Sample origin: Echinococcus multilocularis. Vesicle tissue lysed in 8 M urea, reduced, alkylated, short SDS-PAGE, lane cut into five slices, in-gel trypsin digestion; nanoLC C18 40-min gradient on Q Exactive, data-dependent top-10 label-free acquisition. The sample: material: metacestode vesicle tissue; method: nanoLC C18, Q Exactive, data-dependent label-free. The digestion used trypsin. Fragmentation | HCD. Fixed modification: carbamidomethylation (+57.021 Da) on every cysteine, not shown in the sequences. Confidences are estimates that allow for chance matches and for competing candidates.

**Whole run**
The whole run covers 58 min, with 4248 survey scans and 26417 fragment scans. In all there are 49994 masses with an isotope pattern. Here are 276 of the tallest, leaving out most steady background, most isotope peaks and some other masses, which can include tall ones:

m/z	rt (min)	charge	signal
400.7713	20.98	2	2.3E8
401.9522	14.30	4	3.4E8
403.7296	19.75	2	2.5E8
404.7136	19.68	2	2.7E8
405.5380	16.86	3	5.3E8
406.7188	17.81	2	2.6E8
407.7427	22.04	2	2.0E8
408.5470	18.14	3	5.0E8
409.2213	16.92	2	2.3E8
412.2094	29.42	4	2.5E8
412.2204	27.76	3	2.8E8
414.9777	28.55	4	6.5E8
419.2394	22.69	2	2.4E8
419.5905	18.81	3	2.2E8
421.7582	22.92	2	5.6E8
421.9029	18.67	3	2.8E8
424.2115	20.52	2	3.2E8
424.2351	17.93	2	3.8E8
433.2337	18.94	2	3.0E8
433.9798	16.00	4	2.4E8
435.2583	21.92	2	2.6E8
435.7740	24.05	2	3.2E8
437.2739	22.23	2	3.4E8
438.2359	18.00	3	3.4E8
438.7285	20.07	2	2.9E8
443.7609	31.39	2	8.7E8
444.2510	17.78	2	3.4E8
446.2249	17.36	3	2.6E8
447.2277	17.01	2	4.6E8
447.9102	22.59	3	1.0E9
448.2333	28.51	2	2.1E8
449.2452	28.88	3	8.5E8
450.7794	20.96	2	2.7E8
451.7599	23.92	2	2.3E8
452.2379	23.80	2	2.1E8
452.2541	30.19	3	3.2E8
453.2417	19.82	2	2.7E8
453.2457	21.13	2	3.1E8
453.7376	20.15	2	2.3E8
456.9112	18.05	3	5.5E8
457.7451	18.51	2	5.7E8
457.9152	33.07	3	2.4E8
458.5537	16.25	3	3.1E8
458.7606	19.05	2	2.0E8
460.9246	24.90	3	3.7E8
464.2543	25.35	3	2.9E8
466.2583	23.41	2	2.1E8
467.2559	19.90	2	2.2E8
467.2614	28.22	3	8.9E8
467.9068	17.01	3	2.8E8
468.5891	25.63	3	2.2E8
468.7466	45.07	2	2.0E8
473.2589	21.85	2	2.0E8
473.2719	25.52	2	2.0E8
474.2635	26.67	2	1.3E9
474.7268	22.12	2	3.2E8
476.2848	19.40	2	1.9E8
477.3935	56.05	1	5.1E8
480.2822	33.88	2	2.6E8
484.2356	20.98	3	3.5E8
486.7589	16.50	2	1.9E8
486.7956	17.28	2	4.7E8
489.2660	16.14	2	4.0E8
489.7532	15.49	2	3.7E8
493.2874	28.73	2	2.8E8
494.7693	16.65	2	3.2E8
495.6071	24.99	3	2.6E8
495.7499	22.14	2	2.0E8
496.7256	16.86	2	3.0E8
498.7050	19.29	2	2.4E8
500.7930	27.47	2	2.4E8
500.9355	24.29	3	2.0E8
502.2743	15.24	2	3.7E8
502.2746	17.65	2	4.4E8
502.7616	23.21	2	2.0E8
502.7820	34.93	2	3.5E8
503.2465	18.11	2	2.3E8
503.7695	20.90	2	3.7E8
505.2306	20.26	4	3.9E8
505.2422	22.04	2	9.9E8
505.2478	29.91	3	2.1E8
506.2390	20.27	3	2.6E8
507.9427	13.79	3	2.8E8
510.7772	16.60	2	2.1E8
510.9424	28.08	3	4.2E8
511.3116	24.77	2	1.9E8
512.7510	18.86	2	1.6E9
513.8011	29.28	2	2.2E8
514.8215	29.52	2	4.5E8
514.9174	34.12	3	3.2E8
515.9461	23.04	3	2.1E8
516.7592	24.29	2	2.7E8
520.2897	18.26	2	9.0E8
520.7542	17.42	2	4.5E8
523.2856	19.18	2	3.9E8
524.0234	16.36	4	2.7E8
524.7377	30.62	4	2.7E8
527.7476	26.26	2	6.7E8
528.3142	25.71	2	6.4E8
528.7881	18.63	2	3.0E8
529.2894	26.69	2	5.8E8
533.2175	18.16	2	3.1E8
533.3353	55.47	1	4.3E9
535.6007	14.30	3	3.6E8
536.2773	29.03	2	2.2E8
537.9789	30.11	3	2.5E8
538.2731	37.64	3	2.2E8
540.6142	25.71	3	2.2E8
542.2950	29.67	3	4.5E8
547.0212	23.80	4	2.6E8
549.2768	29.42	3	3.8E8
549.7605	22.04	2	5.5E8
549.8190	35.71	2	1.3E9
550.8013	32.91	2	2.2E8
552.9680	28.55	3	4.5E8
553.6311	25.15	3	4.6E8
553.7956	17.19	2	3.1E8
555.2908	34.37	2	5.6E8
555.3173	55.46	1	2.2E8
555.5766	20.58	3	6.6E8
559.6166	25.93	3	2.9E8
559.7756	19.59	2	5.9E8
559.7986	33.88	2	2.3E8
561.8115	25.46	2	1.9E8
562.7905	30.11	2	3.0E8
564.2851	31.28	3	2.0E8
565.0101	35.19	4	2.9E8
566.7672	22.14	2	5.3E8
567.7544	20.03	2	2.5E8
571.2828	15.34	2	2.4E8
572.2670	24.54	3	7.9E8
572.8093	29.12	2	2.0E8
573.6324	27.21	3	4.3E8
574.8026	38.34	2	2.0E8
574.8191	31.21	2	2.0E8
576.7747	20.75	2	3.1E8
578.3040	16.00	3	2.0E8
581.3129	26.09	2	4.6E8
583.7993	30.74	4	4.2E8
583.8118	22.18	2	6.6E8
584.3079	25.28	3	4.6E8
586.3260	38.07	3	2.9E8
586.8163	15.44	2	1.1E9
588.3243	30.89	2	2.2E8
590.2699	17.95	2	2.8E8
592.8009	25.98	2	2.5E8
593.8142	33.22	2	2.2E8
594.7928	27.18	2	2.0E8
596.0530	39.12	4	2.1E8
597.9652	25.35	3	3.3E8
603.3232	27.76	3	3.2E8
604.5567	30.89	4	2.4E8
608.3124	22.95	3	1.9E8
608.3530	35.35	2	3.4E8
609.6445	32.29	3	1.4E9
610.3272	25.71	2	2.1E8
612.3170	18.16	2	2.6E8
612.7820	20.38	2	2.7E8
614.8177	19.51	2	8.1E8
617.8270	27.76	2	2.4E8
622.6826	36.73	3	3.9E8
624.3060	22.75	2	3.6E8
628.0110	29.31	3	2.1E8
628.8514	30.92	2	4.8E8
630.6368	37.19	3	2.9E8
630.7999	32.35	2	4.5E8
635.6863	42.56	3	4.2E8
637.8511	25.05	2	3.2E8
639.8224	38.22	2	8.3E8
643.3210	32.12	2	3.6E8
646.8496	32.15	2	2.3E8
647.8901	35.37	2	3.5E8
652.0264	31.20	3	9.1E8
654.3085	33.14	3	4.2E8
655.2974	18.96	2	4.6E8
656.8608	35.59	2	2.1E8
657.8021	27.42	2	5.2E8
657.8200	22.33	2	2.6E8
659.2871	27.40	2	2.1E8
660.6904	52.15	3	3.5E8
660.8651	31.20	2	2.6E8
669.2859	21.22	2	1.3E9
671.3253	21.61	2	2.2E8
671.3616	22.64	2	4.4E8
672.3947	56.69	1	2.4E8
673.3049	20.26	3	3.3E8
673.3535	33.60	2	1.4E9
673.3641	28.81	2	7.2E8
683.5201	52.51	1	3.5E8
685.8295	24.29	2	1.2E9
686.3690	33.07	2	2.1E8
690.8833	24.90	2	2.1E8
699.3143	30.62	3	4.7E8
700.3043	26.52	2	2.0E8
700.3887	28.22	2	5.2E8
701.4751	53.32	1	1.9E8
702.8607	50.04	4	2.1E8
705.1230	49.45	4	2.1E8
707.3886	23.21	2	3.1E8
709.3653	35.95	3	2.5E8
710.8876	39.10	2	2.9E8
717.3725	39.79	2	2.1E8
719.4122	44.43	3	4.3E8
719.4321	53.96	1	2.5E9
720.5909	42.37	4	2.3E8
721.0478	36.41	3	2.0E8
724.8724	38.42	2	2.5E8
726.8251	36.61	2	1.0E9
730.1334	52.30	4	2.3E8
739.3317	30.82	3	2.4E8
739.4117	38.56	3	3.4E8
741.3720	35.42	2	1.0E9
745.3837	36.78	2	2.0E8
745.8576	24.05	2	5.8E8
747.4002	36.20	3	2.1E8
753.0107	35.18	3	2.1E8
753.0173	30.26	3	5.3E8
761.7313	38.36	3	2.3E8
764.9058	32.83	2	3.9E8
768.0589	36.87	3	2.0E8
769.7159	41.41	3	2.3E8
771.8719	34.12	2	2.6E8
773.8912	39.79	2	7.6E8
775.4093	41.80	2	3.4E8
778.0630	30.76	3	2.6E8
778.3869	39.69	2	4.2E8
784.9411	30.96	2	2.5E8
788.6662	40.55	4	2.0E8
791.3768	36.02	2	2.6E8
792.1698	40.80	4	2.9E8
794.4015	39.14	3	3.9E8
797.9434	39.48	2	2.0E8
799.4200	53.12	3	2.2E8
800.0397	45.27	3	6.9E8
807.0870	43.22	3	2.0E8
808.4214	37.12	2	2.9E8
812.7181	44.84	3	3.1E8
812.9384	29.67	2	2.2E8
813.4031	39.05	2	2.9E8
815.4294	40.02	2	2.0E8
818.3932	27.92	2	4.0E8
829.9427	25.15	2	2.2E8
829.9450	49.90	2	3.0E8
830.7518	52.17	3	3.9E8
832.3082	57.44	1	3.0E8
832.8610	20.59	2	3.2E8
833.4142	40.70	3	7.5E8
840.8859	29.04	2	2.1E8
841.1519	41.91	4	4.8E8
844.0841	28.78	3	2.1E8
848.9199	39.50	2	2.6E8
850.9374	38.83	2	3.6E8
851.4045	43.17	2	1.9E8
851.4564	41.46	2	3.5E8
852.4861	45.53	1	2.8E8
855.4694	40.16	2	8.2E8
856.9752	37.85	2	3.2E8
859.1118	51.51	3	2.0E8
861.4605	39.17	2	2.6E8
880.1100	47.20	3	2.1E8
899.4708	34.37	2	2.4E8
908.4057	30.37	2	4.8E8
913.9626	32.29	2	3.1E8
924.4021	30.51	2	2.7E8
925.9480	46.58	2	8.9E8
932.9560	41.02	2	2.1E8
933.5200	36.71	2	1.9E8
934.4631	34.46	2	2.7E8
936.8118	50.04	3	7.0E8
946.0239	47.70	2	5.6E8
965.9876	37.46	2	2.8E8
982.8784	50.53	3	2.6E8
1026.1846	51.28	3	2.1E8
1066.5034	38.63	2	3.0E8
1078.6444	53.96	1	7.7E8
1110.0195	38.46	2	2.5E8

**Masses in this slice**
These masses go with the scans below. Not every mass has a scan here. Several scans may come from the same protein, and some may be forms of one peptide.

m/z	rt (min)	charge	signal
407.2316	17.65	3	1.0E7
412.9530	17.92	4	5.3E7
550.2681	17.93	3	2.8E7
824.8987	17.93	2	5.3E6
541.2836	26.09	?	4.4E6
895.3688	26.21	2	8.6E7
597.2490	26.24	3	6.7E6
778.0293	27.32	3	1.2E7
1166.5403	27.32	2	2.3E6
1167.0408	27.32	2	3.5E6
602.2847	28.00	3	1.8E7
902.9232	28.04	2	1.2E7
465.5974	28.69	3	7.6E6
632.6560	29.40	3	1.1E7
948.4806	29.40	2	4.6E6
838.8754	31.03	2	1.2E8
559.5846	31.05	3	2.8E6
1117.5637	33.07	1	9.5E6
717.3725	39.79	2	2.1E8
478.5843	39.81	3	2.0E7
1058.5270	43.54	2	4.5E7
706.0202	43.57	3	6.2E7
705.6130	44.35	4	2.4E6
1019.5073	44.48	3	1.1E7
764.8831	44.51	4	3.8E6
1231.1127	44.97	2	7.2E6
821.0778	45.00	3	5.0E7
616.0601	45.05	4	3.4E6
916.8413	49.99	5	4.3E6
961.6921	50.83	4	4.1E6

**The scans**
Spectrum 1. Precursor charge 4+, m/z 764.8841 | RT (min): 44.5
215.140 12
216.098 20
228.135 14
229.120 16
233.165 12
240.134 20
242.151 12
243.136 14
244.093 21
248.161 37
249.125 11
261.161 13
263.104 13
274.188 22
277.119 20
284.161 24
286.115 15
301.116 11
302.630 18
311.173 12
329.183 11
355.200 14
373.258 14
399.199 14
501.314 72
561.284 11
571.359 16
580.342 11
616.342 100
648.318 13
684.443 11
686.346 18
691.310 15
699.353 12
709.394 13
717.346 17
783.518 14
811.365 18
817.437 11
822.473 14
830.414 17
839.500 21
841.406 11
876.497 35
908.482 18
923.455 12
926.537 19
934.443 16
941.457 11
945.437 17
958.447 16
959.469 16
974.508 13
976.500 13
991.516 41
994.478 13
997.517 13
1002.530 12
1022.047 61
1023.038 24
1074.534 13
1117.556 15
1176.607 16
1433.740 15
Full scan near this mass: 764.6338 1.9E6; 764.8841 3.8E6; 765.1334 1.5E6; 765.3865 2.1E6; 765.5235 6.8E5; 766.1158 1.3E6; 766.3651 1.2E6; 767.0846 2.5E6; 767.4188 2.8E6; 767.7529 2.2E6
Putative peptide: VTTAESQLEFEMQKGSLGQDLFDQVVR picked at isotope +1 [0.90]
Source protein: Antigen II/3 (elp, Q05768)
Assigned peaks: {"y2": 274.188, "y3": 373.258, "y4": 501.314, "y5": 616.342, "y7": 876.497, "y8": 991.516, "y10": 1176.607, "y13": 1433.740, "b7": 717.346, "b8": 830.414, "b9": 959.469, "y8-17": 974.508, "b3-18": 284.161, "b4-18": 355.200, "b9-18": 941.457, "internal GQD": 301.116, "internal SQL-18": 311.173, "internal SQL": 329.183}

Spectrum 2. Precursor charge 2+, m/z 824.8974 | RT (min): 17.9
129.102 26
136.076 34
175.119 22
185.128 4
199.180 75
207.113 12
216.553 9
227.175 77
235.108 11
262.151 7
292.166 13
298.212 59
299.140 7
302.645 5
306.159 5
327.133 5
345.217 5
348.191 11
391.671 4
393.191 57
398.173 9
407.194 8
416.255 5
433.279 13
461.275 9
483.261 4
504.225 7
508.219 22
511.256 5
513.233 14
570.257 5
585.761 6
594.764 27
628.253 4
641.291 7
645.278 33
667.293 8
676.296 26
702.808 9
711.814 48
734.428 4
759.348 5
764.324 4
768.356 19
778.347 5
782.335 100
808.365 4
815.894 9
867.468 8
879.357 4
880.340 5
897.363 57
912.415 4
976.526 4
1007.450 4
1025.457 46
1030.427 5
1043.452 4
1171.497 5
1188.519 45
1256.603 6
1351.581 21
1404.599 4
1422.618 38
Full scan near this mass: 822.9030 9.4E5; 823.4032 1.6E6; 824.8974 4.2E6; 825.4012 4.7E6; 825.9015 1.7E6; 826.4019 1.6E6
Putative peptide: IIAYYKDHHDMSR [0.99]
Source protein: Antigen II/3 (elp, Q05768)
Assigned peaks: {"y1": 175.119, "y2": 262.151, "y3": 393.191, "y4": 508.219, "y5": 645.278, "y6": 782.335, "y6^2+": 391.671, "y7": 897.363, "y8": 1025.457, "y8^2+": 513.233, "y9": 1188.519, "y9^2+": 594.764, "y10": 1351.581, "y10^2+": 676.296, "y11": 1422.618, "y11^2+": 711.814, "y12^2+": 768.356, "b2": 227.175, "b3": 298.212, "b4": 461.275, "b7": 867.468, "b10": 1256.603, "y5-17": 628.253, "y6-18": 764.324, "y7-18": 879.357, "y7-17": 880.340, "y8-18": 1007.450, "y8-18^2+": 504.225, "y9-17": 1171.497, "y9-18^2+": 585.761, "y10-18^2+": 667.293, "y11-18": 1404.599, "y11-18^2+": 702.808, "y12-18^2+": 759.348, "b6-18": 734.428, "a2": 199.180, "a4": 433.279, "parent-18^2+": 815.894, "internal IA": 185.128, "internal AY-28": 207.113, "internal AY": 235.108, "internal YK": 292.166, "internal YY-28": 299.140, "internal YY": 327.133, "internal IAY": 348.191, "internal AYY": 398.173, "internal YKD": 407.194, "internal IAYY": 511.256, "internal YYKD": 570.257, "imm(Y)": 136.076}

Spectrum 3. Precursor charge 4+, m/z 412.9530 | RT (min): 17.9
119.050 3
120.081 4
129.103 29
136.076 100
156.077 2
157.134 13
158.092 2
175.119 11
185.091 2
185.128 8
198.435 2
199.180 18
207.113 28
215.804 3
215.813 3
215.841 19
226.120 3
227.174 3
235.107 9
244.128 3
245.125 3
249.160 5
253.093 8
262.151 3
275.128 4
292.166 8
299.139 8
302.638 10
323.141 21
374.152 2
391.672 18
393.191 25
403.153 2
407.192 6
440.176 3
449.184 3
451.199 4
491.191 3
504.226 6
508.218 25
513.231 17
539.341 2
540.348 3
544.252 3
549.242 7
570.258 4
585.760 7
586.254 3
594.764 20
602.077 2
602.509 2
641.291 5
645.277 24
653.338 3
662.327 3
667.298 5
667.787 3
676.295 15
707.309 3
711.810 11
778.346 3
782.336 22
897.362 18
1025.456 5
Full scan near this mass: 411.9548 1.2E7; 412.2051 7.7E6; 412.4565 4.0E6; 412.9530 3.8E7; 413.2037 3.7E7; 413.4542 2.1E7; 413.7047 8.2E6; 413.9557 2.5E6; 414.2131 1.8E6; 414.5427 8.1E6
Same neutral mass as scan 2, in a different charge state and at about the same time. Recurring here: that scan's y6, y6^2+, y7, y8, y8^2+, y9^2+, y10^2+ and y11^2+.
Putative peptide: IIAYYKDHHDMSR [0.99]
Source protein: Antigen II/3 (elp, Q05768)
Assigned peaks: {"y1": 175.119, "y2": 262.151, "y3": 393.191, "y4": 508.218, "y5": 645.277, "y5^2+": 323.141, "y6": 782.336, "y6^2+": 391.672, "y7": 897.362, "y7^2+": 449.184, "y8": 1025.456, "y8^2+": 513.231, "y9^2+": 594.764, "y10^2+": 676.295, "y10^3+": 451.199, "y11^2+": 711.810, "b2": 227.174, "y1-17": 158.092, "y2-17": 245.125, "y4-17": 491.191, "y7-18^2+": 440.176, "y8-18^2+": 504.226, "y9-18^2+": 585.760, "y9-17^2+": 586.254, "y10-17^2+": 667.787, "a2": 199.180, "internal IA-28": 157.134, "internal IA": 185.128, "internal AY-28": 207.113, "internal AY": 235.107, "internal KD": 244.128, "internal DH": 253.093, "internal YK": 292.166, "internal YKD": 407.192, "internal YKDH": 544.252, "internal YYKD": 570.258, "imm(Y)": 136.076}

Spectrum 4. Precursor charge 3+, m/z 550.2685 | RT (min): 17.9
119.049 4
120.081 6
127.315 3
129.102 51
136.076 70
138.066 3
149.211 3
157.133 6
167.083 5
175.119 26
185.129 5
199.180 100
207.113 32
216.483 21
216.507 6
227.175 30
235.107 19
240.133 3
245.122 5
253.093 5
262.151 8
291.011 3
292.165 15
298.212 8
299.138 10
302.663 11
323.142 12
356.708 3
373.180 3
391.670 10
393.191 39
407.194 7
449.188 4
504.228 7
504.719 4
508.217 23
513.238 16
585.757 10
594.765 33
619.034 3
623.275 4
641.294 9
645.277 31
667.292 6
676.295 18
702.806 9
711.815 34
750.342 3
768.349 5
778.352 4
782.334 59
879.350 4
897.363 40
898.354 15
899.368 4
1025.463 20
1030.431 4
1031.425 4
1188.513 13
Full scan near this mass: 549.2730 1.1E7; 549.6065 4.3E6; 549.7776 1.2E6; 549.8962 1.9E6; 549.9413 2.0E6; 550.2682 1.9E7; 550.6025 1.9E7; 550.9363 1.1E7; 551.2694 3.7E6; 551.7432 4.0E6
The same neutral mass as scan 3, at another charge and at about the same time. Shared peaks include scan 3's y6^2+, y7, y7^2+, y8, y8^2+, y9^2+, y10^2+ and y11^2+.
Putative peptide: IIAYYKDHHDMSR [0.99]
Source protein: Antigen II/3 (elp, Q05768)
Assigned peaks: {"y1": 175.119, "y2": 262.151, "y3": 393.191, "y4": 508.217, "y5": 645.277, "y5^2+": 323.142, "y6": 782.334, "y6^2+": 391.670, "y7": 897.363, "y7^2+": 449.188, "y8": 1025.463, "y8^2+": 513.238, "y9": 1188.513, "y9^2+": 594.765, "y10^2+": 676.295, "y11^2+": 711.815, "y12^2+": 768.349, "b2": 227.175, "b3": 298.212, "y2-17": 245.122, "y7-18": 879.350, "y8-18^2+": 504.228, "y8-17^2+": 504.719, "y9-18^2+": 585.757, "y10-18^2+": 667.292, "y11-18^2+": 702.806, "a2": 199.180, "internal IA-28": 157.133, "internal IA": 185.129, "internal AY-28": 207.113, "internal AY": 235.107, "internal DH": 253.093, "internal YK": 292.165, "internal YKD": 407.194, "imm(Y)": 136.076}

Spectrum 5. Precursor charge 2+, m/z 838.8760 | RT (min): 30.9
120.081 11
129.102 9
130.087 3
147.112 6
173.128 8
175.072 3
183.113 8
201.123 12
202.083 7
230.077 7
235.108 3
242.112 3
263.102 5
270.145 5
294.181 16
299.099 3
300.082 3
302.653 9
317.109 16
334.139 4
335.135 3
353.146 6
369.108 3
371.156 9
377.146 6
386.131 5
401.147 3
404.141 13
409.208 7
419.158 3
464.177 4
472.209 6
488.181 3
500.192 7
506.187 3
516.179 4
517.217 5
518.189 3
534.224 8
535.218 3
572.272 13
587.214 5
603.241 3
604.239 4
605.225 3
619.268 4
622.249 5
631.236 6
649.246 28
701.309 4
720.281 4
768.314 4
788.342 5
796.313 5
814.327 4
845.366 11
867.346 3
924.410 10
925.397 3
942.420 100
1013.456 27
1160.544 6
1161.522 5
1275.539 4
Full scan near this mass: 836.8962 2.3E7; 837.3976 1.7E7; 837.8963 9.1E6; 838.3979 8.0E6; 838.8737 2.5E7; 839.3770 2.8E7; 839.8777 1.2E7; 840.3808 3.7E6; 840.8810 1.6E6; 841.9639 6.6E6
Putative peptide: ISSNDFAPGSEYDFK [0.99]
Source protein: Antigen II/3 (elp, Q05768)
Assigned peaks: {"y1": 147.112, "y2": 294.181, "y3": 409.208, "y4": 572.272, "y5": 701.309, "y6": 788.342, "y7": 845.366, "y8": 942.420, "y9": 1013.456, "y11": 1275.539, "b2": 201.123, "y1-18": 129.102, "y1-17": 130.087, "y8-18": 924.410, "y8-17": 925.397, "b2-18": 183.113, "b3-18": 270.145, "a2": 173.128, "internal SS": 175.072, "internal SN": 202.083, "internal ND": 230.077, "internal DF-28": 235.108, "internal PGS": 242.112, "internal DF": 263.102, "internal SND-18": 299.099, "internal SND": 317.109, "internal DFA": 334.139, "internal PGSE": 371.156, "internal NDF": 377.146, "internal SSND": 404.141, "internal SNDF": 464.177, "internal PGSEYD": 649.246, "imm(F)": 120.081}

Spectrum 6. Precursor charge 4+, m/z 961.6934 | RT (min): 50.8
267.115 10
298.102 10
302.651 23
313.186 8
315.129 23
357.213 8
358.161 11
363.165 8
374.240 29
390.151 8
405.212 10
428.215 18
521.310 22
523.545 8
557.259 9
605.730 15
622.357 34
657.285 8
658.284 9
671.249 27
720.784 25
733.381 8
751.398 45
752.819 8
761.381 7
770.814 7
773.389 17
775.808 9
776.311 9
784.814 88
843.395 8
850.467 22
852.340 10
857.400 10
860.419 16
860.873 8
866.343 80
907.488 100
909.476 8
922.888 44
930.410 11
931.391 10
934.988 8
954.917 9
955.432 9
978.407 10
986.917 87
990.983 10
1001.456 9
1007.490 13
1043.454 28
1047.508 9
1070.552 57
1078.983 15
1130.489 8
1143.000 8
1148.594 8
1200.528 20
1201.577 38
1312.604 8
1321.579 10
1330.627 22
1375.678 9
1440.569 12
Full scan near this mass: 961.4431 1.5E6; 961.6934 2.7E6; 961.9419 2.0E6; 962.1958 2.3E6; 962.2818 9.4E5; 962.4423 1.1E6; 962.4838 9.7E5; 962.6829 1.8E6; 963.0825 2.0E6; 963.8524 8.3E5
Putative peptide: DHHDM(+15.99)SREDAMVQYLQIAQDLEMYGVETFNIK picked at isotope +1 [0.95]
Source protein: Antigen II/3 (elp, Q05768)
Assigned peaks: {"y3": 374.240, "y4": 521.310, "y5": 622.357, "y6": 751.398, "y7": 850.467, "y8": 907.488, "y9": 1070.552, "y10": 1201.577, "y11": 1330.627, "b3": 390.151, "b10^2+": 605.730, "b11^2+": 671.249, "b12": 1440.569, "b12^2+": 720.784, "b13^2+": 784.814, "b13^3+": 523.545, "b14^2+": 866.343, "b15^2+": 922.888, "b16^2+": 986.917, "b16^3+": 658.284, "b17^2+": 1043.454, "b18^2+": 1078.983, "b19^2+": 1143.000, "b20^2+": 1200.528, "b22^2+": 1321.579, "y3-17": 357.213, "y6-18": 733.381, "y17-18^2+": 990.983, "b13-18^2+": 775.808, "b13-17^2+": 776.311, "b16-17^2+": 978.407, "internal QIA": 313.186, "internal AQD": 315.129, "internal DLE": 358.161, "internal TFN": 363.165, "internal QYL": 405.212, "internal IAQD": 428.215}

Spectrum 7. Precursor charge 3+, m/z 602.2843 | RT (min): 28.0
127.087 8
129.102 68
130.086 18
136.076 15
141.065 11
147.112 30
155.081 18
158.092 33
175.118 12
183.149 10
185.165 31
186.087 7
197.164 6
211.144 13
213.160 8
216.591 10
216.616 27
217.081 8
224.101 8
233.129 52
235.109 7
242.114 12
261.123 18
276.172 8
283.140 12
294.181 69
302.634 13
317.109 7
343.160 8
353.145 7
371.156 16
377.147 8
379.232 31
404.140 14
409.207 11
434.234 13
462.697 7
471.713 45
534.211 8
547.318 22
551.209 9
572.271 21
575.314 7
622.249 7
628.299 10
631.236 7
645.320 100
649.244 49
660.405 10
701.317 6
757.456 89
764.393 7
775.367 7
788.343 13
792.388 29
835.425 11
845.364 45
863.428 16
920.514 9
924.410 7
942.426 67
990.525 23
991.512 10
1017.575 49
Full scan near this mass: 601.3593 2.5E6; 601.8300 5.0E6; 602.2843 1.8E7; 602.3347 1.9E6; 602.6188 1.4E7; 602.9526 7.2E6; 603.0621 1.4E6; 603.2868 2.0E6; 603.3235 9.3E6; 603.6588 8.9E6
Against scan 5, the neutral mass is about 128.09 Da heavier. Shared peaks include that scan's y1, y2, y3, y4, y5, y6, y7 and y8.
Putative peptide: KISSNDFAPGSEYDFK [0.99]
Source protein: Antigen II/3 (elp, Q05768)
Assigned peaks: {"y1": 147.112, "y2": 294.181, "y3": 409.207, "y4": 572.271, "y5": 701.317, "y6": 788.343, "y7": 845.364, "y8": 942.426, "y8^2+": 471.713, "b6": 645.320, "b7": 792.388, "b8": 863.428, "y1-18": 129.102, "y1-17": 130.086, "y2-18": 276.172, "y8-18": 924.410, "b6-17": 628.299, "b7-17": 775.367, "a7": 764.393, "a8": 835.425, "internal PGS-18": 224.101, "internal PGS": 242.114, "internal SND": 317.109, "internal PGSE": 371.156, "internal NDF": 377.147, "internal SSND": 404.140, "internal PGSEYD": 649.244, "imm(Y)": 136.076}

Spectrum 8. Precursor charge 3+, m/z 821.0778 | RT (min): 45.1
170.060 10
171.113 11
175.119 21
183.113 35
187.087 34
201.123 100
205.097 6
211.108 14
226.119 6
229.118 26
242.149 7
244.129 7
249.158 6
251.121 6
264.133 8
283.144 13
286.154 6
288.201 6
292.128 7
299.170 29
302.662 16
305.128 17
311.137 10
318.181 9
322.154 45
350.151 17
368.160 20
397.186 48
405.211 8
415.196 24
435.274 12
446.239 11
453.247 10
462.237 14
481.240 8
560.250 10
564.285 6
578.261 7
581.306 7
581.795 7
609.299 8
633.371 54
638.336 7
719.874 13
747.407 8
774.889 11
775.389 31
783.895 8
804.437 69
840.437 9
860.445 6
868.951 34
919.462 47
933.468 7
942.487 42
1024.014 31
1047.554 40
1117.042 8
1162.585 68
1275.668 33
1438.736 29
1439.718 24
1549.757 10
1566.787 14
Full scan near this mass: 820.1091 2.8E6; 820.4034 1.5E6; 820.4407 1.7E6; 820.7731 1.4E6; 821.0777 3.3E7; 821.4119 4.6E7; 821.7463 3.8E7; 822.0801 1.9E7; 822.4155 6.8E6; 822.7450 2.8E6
Putative peptide: EVWYFGIQYIDKDGNPTFLR [0.99]
Source protein: Antigen II/3 (elp, Q05768)
Assigned peaks: {"y1": 175.119, "y2": 288.201, "y3": 435.274, "y5": 633.371, "y6": 747.407, "y7": 804.437, "y8": 919.462, "y9": 1047.554, "y10": 1162.585, "y10^2+": 581.795, "y11": 1275.668, "y11^2+": 638.336, "y12": 1438.736, "y12^2+": 719.874, "y13": 1566.787, "y13^2+": 783.895, "y14^2+": 840.437, "y15^2+": 868.951, "y16^2+": 942.487, "y17^2+": 1024.014, "y18^2+": 1117.042, "b2": 229.118, "b3": 415.196, "b4": 578.261, "y13-17": 1549.757, "y13-18^2+": 774.889, "y13-17^2+": 775.389, "y15-17^2+": 860.445, "y16-18^2+": 933.468, "b2-18": 211.108, "b3-18": 397.186, "b4-18": 560.250, "a2": 201.123, "internal GI": 171.113, "internal FG": 205.097, "internal IQ": 242.149, "internal DK": 244.129, "internal QY-28": 264.133, "internal YF-28": 283.144, "internal VW": 286.154, "internal QY": 292.128, "internal GIQ": 299.170, "internal YF": 311.137, "internal FGI": 318.181, "internal WY-28": 322.154, "internal WY": 350.151, "internal YFG": 368.160, "internal IQY": 405.211, "internal FGIQ": 446.239, "internal GIQY": 462.237, "internal YFGI": 481.240}

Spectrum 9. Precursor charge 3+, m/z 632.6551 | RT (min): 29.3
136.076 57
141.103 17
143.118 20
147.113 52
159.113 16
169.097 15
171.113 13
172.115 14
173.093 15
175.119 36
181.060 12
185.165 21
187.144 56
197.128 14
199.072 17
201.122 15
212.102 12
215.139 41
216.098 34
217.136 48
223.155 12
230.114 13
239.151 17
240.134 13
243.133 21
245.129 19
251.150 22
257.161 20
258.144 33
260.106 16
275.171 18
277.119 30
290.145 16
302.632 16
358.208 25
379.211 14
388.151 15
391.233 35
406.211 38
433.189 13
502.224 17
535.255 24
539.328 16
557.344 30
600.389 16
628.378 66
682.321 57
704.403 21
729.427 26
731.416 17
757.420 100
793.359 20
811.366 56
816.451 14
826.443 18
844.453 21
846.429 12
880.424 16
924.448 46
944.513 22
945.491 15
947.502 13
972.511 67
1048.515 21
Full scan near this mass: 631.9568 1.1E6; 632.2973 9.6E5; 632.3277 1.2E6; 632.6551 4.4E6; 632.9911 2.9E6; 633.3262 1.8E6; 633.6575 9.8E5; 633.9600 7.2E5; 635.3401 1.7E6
Putative peptide: VRVTTAESQLEFEMQK [0.99]
Source protein: Antigen II/3 (elp, Q05768)
Assigned peaks: {"y1": 147.113, "y2": 275.171, "y3": 406.211, "y4": 535.255, "y5": 682.321, "y6": 811.366, "y7": 924.448, "b5": 557.344, "b6": 628.378, "b7": 757.420, "b7^2+": 379.211, "b8": 844.453, "b9": 972.511, "y2-18": 257.161, "y2-17": 258.144, "y6-18": 793.359, "b2-17": 239.151, "b5-18": 539.328, "b8-18": 826.443, "a7": 729.427, "a9": 944.513, "internal TA": 173.093, "internal VT": 201.122, "internal LE-28": 215.139, "internal SQ": 216.098, "internal LE": 243.133, "internal MQ": 260.106, "internal EF": 277.119}

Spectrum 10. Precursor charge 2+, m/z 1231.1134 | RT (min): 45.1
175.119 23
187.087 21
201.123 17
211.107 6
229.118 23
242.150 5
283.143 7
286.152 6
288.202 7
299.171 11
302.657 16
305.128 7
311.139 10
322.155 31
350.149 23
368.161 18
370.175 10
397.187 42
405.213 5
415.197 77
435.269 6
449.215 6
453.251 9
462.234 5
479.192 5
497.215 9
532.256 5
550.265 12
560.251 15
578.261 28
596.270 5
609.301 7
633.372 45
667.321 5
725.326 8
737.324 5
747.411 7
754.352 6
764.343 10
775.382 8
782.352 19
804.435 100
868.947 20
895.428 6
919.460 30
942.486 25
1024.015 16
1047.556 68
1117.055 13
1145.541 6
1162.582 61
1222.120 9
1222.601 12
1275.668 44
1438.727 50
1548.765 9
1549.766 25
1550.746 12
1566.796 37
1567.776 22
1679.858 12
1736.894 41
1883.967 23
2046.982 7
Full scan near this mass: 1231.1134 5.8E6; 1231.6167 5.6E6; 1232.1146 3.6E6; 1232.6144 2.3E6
Same neutral mass as scan 8, at another charge and at about the same time. The peaks in common include scan 8's y10, y11, y12, y13, y15^2+, y16^2+, y17^2+ and y18^2+.
Putative peptide: EVWYFGIQYIDKDGNPTFLR [0.99]
Source protein: Antigen II/3 (elp, Q05768)
Assigned peaks: {"y1": 175.119, "y2": 288.202, "y3": 435.269, "y5": 633.372, "y6": 747.411, "y7": 804.435, "y8": 919.460, "y9": 1047.556, "y10": 1162.582, "y11": 1275.668, "y12": 1438.727, "y13": 1566.796, "y14": 1679.858, "y15": 1736.894, "y15^2+": 868.947, "y16": 1883.967, "y16^2+": 942.486, "y17^2+": 1024.015, "y18^2+": 1117.055, "b2": 229.118, "b3": 415.197, "b4": 578.261, "b5": 725.326, "b6": 782.352, "b7": 895.428, "y10-17": 1145.541, "y13-18": 1548.765, "y13-17": 1549.766, "y13-17^2+": 775.382, "b2-18": 211.107, "b3-18": 397.187, "b4-18": 560.251, "b6-18": 764.343, "a2": 201.123, "a4": 550.265, "a6": 754.352, "parent-18^2+": 1222.120, "parent-17^2+": 1222.601, "internal IQ": 242.150, "internal YF-28": 283.143, "internal VW": 286.152, "internal GIQ": 299.171, "internal YF": 311.139, "internal WY-28": 322.155, "internal WY": 350.149, "internal YFG": 368.161, "internal IQY": 405.213, "internal VWY": 449.215, "internal GIQY": 462.234, "internal WYF": 497.215}

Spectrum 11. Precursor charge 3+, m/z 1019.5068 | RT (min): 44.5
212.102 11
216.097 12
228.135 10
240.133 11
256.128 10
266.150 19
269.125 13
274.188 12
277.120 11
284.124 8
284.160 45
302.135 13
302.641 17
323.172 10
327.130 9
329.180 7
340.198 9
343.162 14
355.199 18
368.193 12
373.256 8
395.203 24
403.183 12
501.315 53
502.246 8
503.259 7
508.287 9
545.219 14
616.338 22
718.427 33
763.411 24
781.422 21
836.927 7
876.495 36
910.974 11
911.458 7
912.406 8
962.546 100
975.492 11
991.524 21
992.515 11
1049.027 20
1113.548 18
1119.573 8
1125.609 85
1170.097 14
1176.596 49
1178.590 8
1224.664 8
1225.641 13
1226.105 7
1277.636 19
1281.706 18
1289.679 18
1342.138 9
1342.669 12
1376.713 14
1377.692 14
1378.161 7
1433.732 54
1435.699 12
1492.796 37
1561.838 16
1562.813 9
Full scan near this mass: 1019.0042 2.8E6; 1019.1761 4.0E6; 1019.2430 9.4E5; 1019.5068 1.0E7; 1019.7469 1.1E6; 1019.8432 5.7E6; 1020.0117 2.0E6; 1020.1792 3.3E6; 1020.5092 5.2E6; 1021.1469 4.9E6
Putative peptide: VTTAESQLEFEMQKGSLGQDLFDQVVR picked at isotope +1 [0.99]
Source protein: Antigen II/3 (elp, Q05768)
Assigned peaks: {"y2": 274.188, "y3": 373.256, "y4": 501.315, "y5": 616.338, "y6": 763.411, "y7": 876.495, "y8": 991.524, "y9": 1119.573, "y10": 1176.596, "y11": 1289.679, "y12": 1376.713, "y13": 1433.732, "y14": 1561.838, "y14^2+": 781.422, "y16^2+": 910.974, "y17^2+": 975.492, "y18^2+": 1049.027, "y19^2+": 1113.548, "y20^2+": 1170.097, "y22^2+": 1277.636, "y24^2+": 1377.692, "b5": 502.246, "b24^2+": 1342.138, "y15-17^2+": 836.927, "b3-18": 284.160, "b4-18": 355.199, "internal SQ": 216.097, "internal QV": 228.135, "internal EF": 277.120, "internal TAE-18": 284.124, "internal TAE": 302.135, "internal SQL": 329.180, "internal DQV": 343.162, "internal TTAE": 403.183}

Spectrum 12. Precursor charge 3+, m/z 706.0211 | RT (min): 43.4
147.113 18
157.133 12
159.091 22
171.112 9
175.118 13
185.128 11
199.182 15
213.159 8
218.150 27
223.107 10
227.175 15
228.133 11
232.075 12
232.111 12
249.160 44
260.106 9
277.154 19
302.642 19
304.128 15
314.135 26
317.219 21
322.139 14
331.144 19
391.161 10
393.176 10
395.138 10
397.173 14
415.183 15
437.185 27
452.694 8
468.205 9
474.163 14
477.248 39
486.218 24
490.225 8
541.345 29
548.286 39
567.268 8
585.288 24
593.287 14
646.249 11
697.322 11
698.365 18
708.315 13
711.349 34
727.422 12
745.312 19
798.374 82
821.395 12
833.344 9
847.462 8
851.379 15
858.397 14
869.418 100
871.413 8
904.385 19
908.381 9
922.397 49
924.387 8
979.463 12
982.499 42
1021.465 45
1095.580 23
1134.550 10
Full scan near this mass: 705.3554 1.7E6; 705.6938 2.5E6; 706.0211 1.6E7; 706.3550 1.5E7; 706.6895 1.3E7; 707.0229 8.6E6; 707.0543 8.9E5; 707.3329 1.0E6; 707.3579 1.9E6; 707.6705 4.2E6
Putative peptide: IYCPTDTAVLLASYACVAK [0.99]
Source protein: Antigen II/3 (elp, Q05768)
Assigned peaks: {"y1": 147.113, "y2": 218.150, "y3": 317.219, "y4": 477.248, "y5": 548.286, "y6": 711.349, "y7": 798.374, "y8": 869.418, "y9": 982.499, "y10": 1095.580, "b2": 277.154, "b3": 437.185, "b8": 922.397, "b9": 1021.465, "b10": 1134.550, "b7-18": 833.344, "b8-18": 904.385, "a2": 249.160, "internal LA-28": 157.133, "internal AV": 171.112, "internal LA": 185.128, "internal LL-28": 199.182, "internal VL": 213.159, "internal LL": 227.175, "internal AC": 232.075, "internal CV-28": 232.111, "internal CV": 260.106, "internal ASY-18": 304.128, "internal PTD": 314.135, "internal ASY": 322.139, "internal ACV": 331.144, "internal ASYA": 393.176, "internal YAC": 395.138, "internal PTDT": 415.183, "internal CPTD": 474.163, "internal PTDTA": 486.218, "internal PTDTAV": 585.288}

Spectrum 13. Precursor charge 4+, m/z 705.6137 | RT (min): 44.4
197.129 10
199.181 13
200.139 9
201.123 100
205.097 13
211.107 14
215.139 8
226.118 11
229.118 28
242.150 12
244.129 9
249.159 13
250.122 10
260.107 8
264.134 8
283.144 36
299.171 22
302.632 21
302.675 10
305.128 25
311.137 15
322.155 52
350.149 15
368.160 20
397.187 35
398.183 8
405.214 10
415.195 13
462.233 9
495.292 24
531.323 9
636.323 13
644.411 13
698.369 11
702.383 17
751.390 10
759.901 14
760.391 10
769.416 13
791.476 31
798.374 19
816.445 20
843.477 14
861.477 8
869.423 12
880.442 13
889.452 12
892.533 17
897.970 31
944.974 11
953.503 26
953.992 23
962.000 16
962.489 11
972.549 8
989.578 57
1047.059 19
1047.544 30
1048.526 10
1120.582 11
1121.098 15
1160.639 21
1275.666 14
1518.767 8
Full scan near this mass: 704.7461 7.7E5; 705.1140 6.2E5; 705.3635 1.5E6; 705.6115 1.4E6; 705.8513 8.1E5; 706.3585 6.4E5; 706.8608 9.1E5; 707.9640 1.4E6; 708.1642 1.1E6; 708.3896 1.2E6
Putative peptide: EVWYFGIQYIDKDGNPTFLRLDK picked at isotope +2 [0.99]
Source protein: Antigen II/3 (elp, Q05768)
Assigned peaks: {"y4": 531.323, "y5": 644.411, "y6": 791.476, "y7": 892.533, "y8": 989.578, "y8^2+": 495.292, "y10": 1160.639, "y11": 1275.666, "y12^2+": 702.383, "y13": 1518.767, "y13^2+": 759.901, "y14^2+": 816.445, "y15^2+": 897.970, "y16^2+": 962.000, "y18^2+": 1047.059, "y18^3+": 698.369, "y19^2+": 1120.582, "b2": 229.118, "b3": 415.195, "y2-18": 244.129, "y8-17": 972.549, "y13-17^2+": 751.390, "y15-17^2+": 889.452, "y16-17^2+": 953.503, "b2-18": 211.107, "b3-18": 397.187, "a2": 201.123, "internal FG": 205.097, "internal IQ": 242.150, "internal YF-28": 283.144, "internal GIQ": 299.171, "internal YF": 311.137, "internal WY-28": 322.155, "internal WY": 350.149, "internal YFG": 368.160, "internal IQY": 405.214, "internal GIQY": 462.233}

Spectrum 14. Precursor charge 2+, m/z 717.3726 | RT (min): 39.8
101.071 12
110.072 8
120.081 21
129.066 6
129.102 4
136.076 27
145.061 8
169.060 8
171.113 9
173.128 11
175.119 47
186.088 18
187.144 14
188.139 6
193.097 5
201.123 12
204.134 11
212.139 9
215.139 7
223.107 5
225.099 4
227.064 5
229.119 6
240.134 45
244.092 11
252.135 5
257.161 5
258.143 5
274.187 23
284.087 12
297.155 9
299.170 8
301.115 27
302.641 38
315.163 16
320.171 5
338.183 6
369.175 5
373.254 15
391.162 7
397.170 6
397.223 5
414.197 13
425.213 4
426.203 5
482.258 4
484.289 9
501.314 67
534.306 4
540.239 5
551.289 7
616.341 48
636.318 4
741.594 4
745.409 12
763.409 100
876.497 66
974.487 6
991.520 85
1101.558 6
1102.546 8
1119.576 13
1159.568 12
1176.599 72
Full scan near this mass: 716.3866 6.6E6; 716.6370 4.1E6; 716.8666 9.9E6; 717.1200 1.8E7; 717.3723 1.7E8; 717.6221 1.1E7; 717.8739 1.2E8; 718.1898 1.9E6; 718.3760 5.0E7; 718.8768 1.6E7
Putative peptide: GSLGQDLFDQVVR [0.99]
Source protein: Antigen II/3 (elp, Q05768)
Assigned peaks: {"y1": 175.119, "y2": 274.187, "y3": 373.254, "y4": 501.314, "y5": 616.341, "y6": 763.409, "y7": 876.497, "y8": 991.520, "y9": 1119.576, "y10": 1176.599, "b2": 145.061, "b3": 258.143, "b4": 315.163, "y2-17": 257.161, "y4-17": 484.289, "y8-17": 974.487, "y9-18": 1101.558, "y9-17": 1102.546, "y9-18^2+": 551.289, "y10-17": 1159.568, "b3-18": 240.134, "b4-18": 297.155, "b5-18": 425.213, "b6-18": 540.239, "internal LG": 171.113, "internal SL-28": 173.128, "internal GQ": 186.088, "internal SL": 201.123, "internal DL": 229.119, "internal QD": 244.092, "internal LGQ": 299.170, "internal GQD": 301.115, "internal FDQ": 391.162, "internal LGQD": 414.197, "imm(Q)": 101.071, "imm(F)": 120.081}

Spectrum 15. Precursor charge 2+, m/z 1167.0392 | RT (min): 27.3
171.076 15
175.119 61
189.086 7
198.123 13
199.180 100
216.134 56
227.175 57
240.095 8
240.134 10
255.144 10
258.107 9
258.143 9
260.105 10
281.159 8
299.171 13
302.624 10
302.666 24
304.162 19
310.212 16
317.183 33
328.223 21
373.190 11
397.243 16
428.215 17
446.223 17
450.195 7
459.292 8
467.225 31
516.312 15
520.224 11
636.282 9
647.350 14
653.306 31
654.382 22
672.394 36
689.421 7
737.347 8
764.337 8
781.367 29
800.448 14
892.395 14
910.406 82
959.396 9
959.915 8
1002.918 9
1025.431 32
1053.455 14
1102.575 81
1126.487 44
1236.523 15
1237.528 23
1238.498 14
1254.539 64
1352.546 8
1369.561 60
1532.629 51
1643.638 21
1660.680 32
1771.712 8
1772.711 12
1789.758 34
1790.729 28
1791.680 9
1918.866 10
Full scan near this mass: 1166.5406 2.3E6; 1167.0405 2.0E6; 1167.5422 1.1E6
Putative peptide: LITSKEQYDQTDEQWYER picked at isotope +1 [0.99]
Source protein: Antigen II/3 (elp, Q05768)
Assigned peaks: {"y1": 175.119, "y2": 304.162, "y3": 467.225, "y4": 653.306, "y5": 781.367, "y6": 910.406, "y7": 1025.431, "y8": 1126.487, "y9": 1254.539, "y10": 1369.561, "y11": 1532.629, "y12": 1660.680, "y16^2+": 1053.455, "b2": 227.175, "b3": 328.223, "b6": 672.394, "b7": 800.448, "y3-17": 450.195, "y4-17": 636.282, "y5-17": 764.337, "y6-18": 892.395, "y9-18": 1236.523, "y10-17": 1352.546, "y13-18": 1771.712, "y13-17": 1772.711, "b3-18": 310.212, "b4-18": 397.243, "b6-18": 654.382, "a2": 199.180, "internal TS-18": 171.076, "internal TS": 189.086, "internal SK-18": 198.123, "internal SK": 216.134, "internal KE-18": 240.134, "internal EQ": 258.107, "internal KE": 258.143, "internal TSK-18": 299.171, "internal TSK": 317.183, "internal TSKE": 446.223, "y9-18 13C": 1237.528}

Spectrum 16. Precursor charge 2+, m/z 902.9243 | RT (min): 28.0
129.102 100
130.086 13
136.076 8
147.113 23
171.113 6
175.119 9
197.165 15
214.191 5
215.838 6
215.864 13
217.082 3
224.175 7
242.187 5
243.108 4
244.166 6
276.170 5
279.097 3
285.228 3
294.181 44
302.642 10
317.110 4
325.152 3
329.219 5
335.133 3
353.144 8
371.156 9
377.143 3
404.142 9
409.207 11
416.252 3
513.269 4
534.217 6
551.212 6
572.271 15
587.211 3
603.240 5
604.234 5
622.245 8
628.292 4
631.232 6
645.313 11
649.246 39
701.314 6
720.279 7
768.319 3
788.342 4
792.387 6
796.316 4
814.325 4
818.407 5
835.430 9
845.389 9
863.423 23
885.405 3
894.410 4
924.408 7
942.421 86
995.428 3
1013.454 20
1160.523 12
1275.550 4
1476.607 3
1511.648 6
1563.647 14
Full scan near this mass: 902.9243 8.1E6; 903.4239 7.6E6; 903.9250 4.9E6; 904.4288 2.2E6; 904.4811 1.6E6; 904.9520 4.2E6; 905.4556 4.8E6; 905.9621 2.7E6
The same neutral mass as scan 7, in a different charge state and at about the same time. Shared peaks include scan 7's b8, y1, y2, y3, y4, y5, y6 and y8.
Putative peptide: KISSNDFAPGSEYDFK [0.99]
Source protein: Antigen II/3 (elp, Q05768)
Assigned peaks: {"y1": 147.113, "y2": 294.181, "y3": 409.207, "y4": 572.271, "y5": 701.314, "y6": 788.342, "y8": 942.421, "y9": 1013.454, "y10": 1160.523, "y11": 1275.550, "y14": 1563.647, "b2": 242.187, "b3": 329.219, "b4": 416.252, "b6": 645.313, "b7": 792.387, "b8": 863.423, "b14": 1511.648, "y1-18": 129.102, "y1-17": 130.086, "y2-18": 276.170, "y8-18": 924.408, "b2-18": 224.175, "b5-17": 513.269, "b6-17": 628.292, "a2": 214.191, "a8": 835.430, "parent-17^2+": 894.410, "internal SE": 217.082, "internal YD": 279.097, "internal SND": 317.110, "internal PGSE": 371.156, "internal NDF": 377.143, "internal SSND": 404.142, "internal PGSEY": 534.217, "internal PGSEYD": 649.246, "imm(Y)": 136.076}

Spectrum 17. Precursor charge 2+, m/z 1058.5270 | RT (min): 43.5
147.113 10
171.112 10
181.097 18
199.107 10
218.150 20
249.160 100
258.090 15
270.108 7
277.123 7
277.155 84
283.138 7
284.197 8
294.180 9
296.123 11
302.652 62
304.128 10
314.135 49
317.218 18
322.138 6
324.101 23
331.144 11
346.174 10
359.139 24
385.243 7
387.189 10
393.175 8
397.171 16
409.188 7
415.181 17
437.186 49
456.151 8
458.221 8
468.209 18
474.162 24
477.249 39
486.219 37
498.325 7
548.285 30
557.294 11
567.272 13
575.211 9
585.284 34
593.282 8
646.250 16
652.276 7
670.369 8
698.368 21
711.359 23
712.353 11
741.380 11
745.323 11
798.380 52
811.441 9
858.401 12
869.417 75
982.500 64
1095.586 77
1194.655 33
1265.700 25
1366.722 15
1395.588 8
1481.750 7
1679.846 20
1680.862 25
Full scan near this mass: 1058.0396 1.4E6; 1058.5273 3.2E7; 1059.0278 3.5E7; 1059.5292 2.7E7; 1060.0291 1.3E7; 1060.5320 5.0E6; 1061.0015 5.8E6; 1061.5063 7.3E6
Same neutral mass as scan 12, in a different charge state and at about the same time. Shared peaks include scan 12's y2, y3, y4, y5, y7, y8, y9 and y10.
Putative peptide: IYCPTDTAVLLASYACVAK [0.99]
Source protein: Antigen II/3 (elp, Q05768)
Assigned peaks: {"y1": 147.113, "y2": 218.150, "y3": 317.218, "y4": 477.249, "y5": 548.285, "y7": 798.380, "y8": 869.417, "y9": 982.500, "y10": 1095.586, "y11": 1194.655, "y12": 1265.700, "y14": 1481.750, "y14^2+": 741.380, "b2": 277.155, "b3": 437.186, "a2": 249.160, "a3": 409.188, "internal AV": 171.112, "internal PT-18": 181.097, "internal PT": 199.107, "internal CP": 258.090, "internal AVL": 284.197, "internal PTD-18": 296.123, "internal ASY-18": 304.128, "internal PTD": 314.135, "internal ASY": 322.138, "internal YC": 324.101, "internal ACV": 331.144, "internal CPT": 359.139, "internal TAVL": 385.243, "internal DTAV": 387.189, "internal ASYA": 393.175, "internal PTDT": 415.181, "internal CPTD": 474.162, "internal PTDTA": 486.219, "internal PTDTAV": 585.284}

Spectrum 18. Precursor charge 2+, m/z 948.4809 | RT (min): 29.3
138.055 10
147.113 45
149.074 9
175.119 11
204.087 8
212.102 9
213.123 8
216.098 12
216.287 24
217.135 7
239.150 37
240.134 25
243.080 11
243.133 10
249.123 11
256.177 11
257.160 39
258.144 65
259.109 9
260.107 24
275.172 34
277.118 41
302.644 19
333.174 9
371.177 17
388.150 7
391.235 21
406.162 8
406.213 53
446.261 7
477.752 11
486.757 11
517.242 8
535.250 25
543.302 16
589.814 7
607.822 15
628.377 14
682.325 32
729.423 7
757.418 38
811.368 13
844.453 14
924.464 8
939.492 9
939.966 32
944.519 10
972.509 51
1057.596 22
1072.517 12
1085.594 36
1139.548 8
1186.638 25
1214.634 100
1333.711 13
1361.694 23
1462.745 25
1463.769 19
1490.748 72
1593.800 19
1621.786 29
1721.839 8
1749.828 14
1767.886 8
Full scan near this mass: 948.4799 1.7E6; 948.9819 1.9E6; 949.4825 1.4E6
Same neutral mass as scan 9, in a different charge state and at about the same time. The peaks in common include that scan's b8, b9, y1, y2, y3, y4, y5 and y6.
Putative peptide: VRVTTAESQLEFEMQK [0.99]
Source protein: Antigen II/3 (elp, Q05768)
Assigned peaks: {"y1": 147.113, "y2": 275.172, "y3": 406.213, "y4": 535.250, "y5": 682.325, "y6": 811.368, "y9": 1139.548, "b2": 256.177, "b6": 628.377, "b7": 757.418, "b8": 844.453, "b9": 972.509, "b9^2+": 486.757, "b10": 1085.594, "b10^2+": 543.302, "b11": 1214.634, "b11^2+": 607.822, "b12": 1361.694, "b13": 1490.748, "b14": 1621.786, "b15": 1749.828, "y2-18": 257.160, "y2-17": 258.144, "y4-18": 517.242, "b2-17": 239.150, "b9-18^2+": 477.752, "a7": 729.423, "a9": 944.519, "a10": 1057.596, "a11": 1186.638, "a12": 1333.711, "a13": 1462.745, "a14": 1593.800, "parent-17^2+": 939.966, "internal SQ": 216.098, "internal LE": 243.133, "internal EF-28": 249.123, "internal EF-18": 259.109, "internal MQ": 260.107, "internal EF": 277.118, "internal EFE-18": 388.150, "internal EFE": 406.162}

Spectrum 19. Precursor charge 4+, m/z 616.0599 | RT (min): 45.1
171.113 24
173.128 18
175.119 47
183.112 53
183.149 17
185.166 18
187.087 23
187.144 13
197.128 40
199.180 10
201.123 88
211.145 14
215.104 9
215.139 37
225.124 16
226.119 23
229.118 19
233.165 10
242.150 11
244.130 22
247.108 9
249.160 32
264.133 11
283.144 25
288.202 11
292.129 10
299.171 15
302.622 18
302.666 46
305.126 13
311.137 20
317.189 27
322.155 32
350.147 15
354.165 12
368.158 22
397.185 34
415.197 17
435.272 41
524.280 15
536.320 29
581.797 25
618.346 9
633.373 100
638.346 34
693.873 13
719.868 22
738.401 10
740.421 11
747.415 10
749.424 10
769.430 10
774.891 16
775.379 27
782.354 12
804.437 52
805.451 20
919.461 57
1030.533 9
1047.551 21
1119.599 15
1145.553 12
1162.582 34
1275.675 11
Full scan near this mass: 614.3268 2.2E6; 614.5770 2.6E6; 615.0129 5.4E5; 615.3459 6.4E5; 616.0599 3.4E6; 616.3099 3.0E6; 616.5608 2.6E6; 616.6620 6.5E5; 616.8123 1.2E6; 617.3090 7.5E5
Same neutral mass as scan 8, at another charge and at about the same time. The peaks in common include scan 8's y7, y8, y9, y10, y10^2+, y11, y11^2+ and y12^2+.
Putative peptide: EVWYFGIQYIDKDGNPTFLR [0.99]
Source protein: Antigen II/3 (elp, Q05768)
Assigned peaks: {"y1": 175.119, "y2": 288.202, "y3": 435.272, "y4": 536.320, "y5": 633.373, "y5^2+": 317.189, "y6": 747.415, "y7": 804.437, "y8": 919.461, "y9": 1047.551, "y9^2+": 524.280, "y10": 1162.582, "y10^2+": 581.797, "y11": 1275.675, "y11^2+": 638.346, "y12^2+": 719.868, "b2": 229.118, "b3": 415.197, "b6": 782.354, "y9-17": 1030.533, "y10-17": 1145.553, "y13-18^2+": 774.891, "y13-17^2+": 775.379, "b3-18": 397.185, "a2": 201.123, "internal GI": 171.113, "internal IQ": 242.150, "internal DK": 244.130, "internal QY-28": 264.133, "internal YF-28": 283.144, "internal QY": 292.129, "internal GIQ": 299.171, "internal YF": 311.137, "internal WY-28": 322.155, "internal WY": 350.147, "internal YFG": 368.158}

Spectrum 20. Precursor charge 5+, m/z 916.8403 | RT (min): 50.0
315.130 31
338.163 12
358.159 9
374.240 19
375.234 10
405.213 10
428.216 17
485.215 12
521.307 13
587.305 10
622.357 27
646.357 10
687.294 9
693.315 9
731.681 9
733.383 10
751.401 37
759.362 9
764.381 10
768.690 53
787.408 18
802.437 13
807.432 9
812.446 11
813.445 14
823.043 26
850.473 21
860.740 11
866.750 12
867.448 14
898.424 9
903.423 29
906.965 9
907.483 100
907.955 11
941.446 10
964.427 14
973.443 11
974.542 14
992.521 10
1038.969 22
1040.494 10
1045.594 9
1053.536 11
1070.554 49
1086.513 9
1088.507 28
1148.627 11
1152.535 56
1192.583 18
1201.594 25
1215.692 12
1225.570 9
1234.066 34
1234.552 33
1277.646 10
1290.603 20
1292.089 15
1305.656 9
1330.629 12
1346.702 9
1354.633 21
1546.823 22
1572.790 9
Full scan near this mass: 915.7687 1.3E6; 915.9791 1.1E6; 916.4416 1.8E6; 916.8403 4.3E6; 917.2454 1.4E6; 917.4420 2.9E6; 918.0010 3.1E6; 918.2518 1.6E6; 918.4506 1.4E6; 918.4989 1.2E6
Putative peptide: IIAYYKDHHDMSREDAMVQYLQIAQDLEMYGVETFNIK picked at isotope +2 [0.75]; or IIAYYKDHHDMSREDAMVQYLQIAQ(+0.98)DLEMYGVETFNIK picked at isotope +1 [0.15]
Either deamidation, or the instrument picked a heavier isotope.
Source protein: Antigen II/3 (elp, Q05768)
Assigned peaks, assuming the first: {"y3": 374.240, "y4": 521.307, "y5": 622.357, "y6": 751.401, "y7": 850.473, "y8": 907.483, "y9": 1070.554, "y10": 1201.594, "y11": 1330.629, "b16^2+": 973.443, "b17^2+": 1038.969, "b18^2+": 1088.507, "b19^2+": 1152.535, "b19^3+": 768.690, "b20^2+": 1234.066, "b20^3+": 823.043, "b21^2+": 1290.603, "b21^3+": 860.740, "b22^2+": 1354.633, "b22^3+": 903.423, "y6-18": 733.383, "y9-17": 1053.536, "internal AQD": 315.130, "internal DLE": 358.159, "internal QYL": 405.213, "internal IAQD": 428.216}

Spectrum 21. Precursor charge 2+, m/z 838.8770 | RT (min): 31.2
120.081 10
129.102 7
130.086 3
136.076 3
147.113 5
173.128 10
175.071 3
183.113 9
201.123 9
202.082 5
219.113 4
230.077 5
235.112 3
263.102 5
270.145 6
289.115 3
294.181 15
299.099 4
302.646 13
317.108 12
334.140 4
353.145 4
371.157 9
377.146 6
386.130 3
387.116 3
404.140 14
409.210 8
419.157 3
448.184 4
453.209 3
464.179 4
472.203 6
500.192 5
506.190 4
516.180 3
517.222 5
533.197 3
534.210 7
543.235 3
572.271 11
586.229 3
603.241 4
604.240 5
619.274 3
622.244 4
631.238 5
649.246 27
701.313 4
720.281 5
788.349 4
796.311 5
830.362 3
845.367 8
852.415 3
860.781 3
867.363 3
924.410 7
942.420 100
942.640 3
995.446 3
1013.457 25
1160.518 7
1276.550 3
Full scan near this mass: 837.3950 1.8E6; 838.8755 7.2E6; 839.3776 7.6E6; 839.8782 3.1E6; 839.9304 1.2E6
The same precursor as scan 5 and at about the same time. Recurring here: scan 5's y2, y3, y4, y5, y6, y7, y8 and y9.
Putative peptide: ISSNDFAPGSEYDFK [0.99]
Source protein: Antigen II/3 (elp, Q05768)
Assigned peaks: {"y1": 147.113, "y2": 294.181, "y3": 409.210, "y4": 572.271, "y5": 701.313, "y6": 788.349, "y7": 845.367, "y8": 942.420, "y9": 1013.457, "y10": 1160.518, "b2": 201.123, "b5": 517.222, "y1-18": 129.102, "y1-17": 130.086, "y8-18": 924.410, "y9-18": 995.446, "b2-18": 183.113, "b3-18": 270.145, "a2": 173.128, "parent-17^2+": 830.362, "internal SS": 175.071, "internal SN": 202.082, "internal FA": 219.113, "internal ND": 230.077, "internal DF": 263.102, "internal SSN": 289.115, "internal SND-18": 299.099, "internal SND": 317.108, "internal DFA": 334.140, "internal PGSE": 371.157, "internal NDF": 377.146, "internal SSND": 404.140, "internal NDFA": 448.184, "internal SNDF": 464.179, "internal PGSEYD": 649.246, "imm(F)": 120.081, "imm(Y)": 136.076}

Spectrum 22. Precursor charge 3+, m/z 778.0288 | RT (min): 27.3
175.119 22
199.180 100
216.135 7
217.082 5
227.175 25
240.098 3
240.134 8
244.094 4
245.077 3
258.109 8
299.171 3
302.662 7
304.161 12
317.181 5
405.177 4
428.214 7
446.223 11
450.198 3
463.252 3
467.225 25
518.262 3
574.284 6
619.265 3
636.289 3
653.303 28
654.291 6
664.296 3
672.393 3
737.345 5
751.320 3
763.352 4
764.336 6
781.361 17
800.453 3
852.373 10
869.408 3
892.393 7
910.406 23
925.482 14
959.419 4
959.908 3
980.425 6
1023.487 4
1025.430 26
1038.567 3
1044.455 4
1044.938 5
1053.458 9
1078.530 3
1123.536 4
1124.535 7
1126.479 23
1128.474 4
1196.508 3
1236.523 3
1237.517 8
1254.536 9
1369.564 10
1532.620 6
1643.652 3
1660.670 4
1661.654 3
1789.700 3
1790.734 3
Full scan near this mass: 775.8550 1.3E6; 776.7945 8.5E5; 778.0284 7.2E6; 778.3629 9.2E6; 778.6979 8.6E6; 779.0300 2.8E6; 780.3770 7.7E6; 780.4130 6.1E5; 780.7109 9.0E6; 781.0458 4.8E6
Putative peptide: LITSKEQYDQTDEQWYER [0.99]
Source protein: Antigen II/3 (elp, Q05768)
Assigned peaks: {"y1": 175.119, "y2": 304.161, "y3": 467.225, "y4": 653.303, "y5": 781.361, "y6": 910.406, "y7": 1025.430, "y8": 1126.479, "y9": 1254.536, "y10": 1369.564, "y11": 1532.620, "y14^2+": 959.419, "y16^2+": 1053.458, "b2": 227.175, "b6": 672.393, "b7": 800.453, "b9": 1078.530, "y3-17": 450.198, "y5-18": 763.352, "y5-17": 764.336, "y6-18": 892.393, "y9-18": 1236.523, "y9-17": 1237.517, "y9-17^2+": 619.265, "y12-17": 1643.652, "y16-18^2+": 1044.455, "y16-17^2+": 1044.938, "a2": 199.180, "internal SK": 216.135, "internal TD": 217.082, "internal EQ-18": 240.098, "internal DQ": 244.094, "internal DE": 245.077, "internal EQ": 258.109, "internal TSK-18": 299.171, "internal TSK": 317.181, "internal TSKE": 446.223}

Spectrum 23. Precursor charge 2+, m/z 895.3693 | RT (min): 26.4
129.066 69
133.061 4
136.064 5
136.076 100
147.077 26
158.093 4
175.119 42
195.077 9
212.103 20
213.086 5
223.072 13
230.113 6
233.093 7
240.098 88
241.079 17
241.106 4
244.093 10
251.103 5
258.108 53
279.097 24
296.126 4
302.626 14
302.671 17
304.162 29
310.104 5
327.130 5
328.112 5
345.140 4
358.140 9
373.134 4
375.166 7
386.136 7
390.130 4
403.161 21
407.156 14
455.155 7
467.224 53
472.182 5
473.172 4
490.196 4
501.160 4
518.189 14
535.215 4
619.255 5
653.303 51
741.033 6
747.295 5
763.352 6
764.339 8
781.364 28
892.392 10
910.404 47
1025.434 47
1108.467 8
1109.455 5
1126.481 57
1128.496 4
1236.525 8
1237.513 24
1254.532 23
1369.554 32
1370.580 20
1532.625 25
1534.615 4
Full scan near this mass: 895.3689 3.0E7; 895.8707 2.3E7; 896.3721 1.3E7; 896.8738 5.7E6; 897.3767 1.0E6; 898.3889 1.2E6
Compared with scan 22, this peptide measures about 542.34 Da lighter. Recurring here: scan 22's y4, y5, y6, y7, y8, y9, y10 and y11. Shifted by that mass: that scan's b7 to 258.108 (b2 here).
Putative peptide: EQYDQTDEQWYER [0.99]
Source protein: Antigen II/3 (elp, Q05768)
Assigned peaks: {"y1": 175.119, "y2": 304.162, "y3": 467.224, "y4": 653.303, "y5": 781.364, "y6": 910.404, "y7": 1025.434, "y8": 1126.481, "y9": 1254.532, "y10": 1369.554, "y11": 1532.625, "b2": 258.108, "y1-17": 158.093, "y5-18": 763.352, "y5-17": 764.339, "y6-18": 892.392, "y8-18": 1108.467, "y8-17": 1109.455, "y9-18": 1236.525, "y9-17": 1237.513, "y9-17^2+": 619.255, "b2-18": 240.098, "b2-17": 241.079, "b3-18": 403.161, "b4-18": 518.189, "b6-18": 747.295, "a2": 230.113, "internal DQ": 244.093, "internal YD-28": 251.103, "internal YD": 279.097, "internal DQT-18": 327.130, "internal DQT": 345.140, "internal DEQ": 373.134, "internal QYD": 407.156, "internal QYDQ": 535.215, "imm(Y)": 136.076}

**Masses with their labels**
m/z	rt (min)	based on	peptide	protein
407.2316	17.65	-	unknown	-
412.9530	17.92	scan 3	IIAYYKDHHDMSR	elp
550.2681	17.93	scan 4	IIAYYKDHHDMSR	elp
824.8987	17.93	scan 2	IIAYYKDHHDMSR	elp
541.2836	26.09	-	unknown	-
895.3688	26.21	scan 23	EQYDQTDEQWYER	elp
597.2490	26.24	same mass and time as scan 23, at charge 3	EQYDQTDEQWYER	elp
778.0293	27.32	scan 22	LITSKEQYDQTDEQWYER	elp
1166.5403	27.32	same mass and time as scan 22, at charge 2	LITSKEQYDQTDEQWYER	elp
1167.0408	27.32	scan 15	LITSKEQYDQTDEQWYER picked at isotope +1	elp
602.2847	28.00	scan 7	KISSNDFAPGSEYDFK	elp
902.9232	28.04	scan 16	KISSNDFAPGSEYDFK	elp
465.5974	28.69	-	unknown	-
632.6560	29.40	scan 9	VRVTTAESQLEFEMQK	elp
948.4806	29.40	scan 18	VRVTTAESQLEFEMQK	elp
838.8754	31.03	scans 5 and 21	ISSNDFAPGSEYDFK	elp
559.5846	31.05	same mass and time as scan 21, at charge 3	ISSNDFAPGSEYDFK	elp
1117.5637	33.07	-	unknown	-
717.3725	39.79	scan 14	GSLGQDLFDQVVR	elp
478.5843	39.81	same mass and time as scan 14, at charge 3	GSLGQDLFDQVVR	elp
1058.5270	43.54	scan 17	IYCPTDTAVLLASYACVAK	elp
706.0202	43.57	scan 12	IYCPTDTAVLLASYACVAK	elp
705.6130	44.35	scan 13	EVWYFGIQYIDKDGNPTFLRLDK picked at isotope +2	elp
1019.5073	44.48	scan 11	VTTAESQLEFEMQKGSLGQDLFDQVVR picked at isotope +1	elp
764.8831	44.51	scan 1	VTTAESQLEFEMQKGSLGQDLFDQVVR picked at isotope +1	elp
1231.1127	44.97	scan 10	EVWYFGIQYIDKDGNPTFLR	elp
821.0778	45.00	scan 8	EVWYFGIQYIDKDGNPTFLR	elp
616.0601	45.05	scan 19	EVWYFGIQYIDKDGNPTFLR	elp
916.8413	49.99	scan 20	IIAYYKDHHDMSREDAMVQYLQIAQDLEMYGVETFNIK picked at isotope +2 (uncertain)	elp
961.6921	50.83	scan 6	DHHDM(+15.99)SREDAMVQYLQIAQDLEMYGVETFNIK picked at isotope +1	elp

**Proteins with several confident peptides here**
- Scans 1, 2, 3, 4, 5, 6, 7, 8, 9, 10, 11, 12, 13, 14, 15, 16, 17, 18, 19, 20, 21, 22 and 23: 13 peptides of Antigen II/3 (elp, Q05768). These scans cover residues 12-40, 46-84, 120-138 and 156-211 of its 559 residues.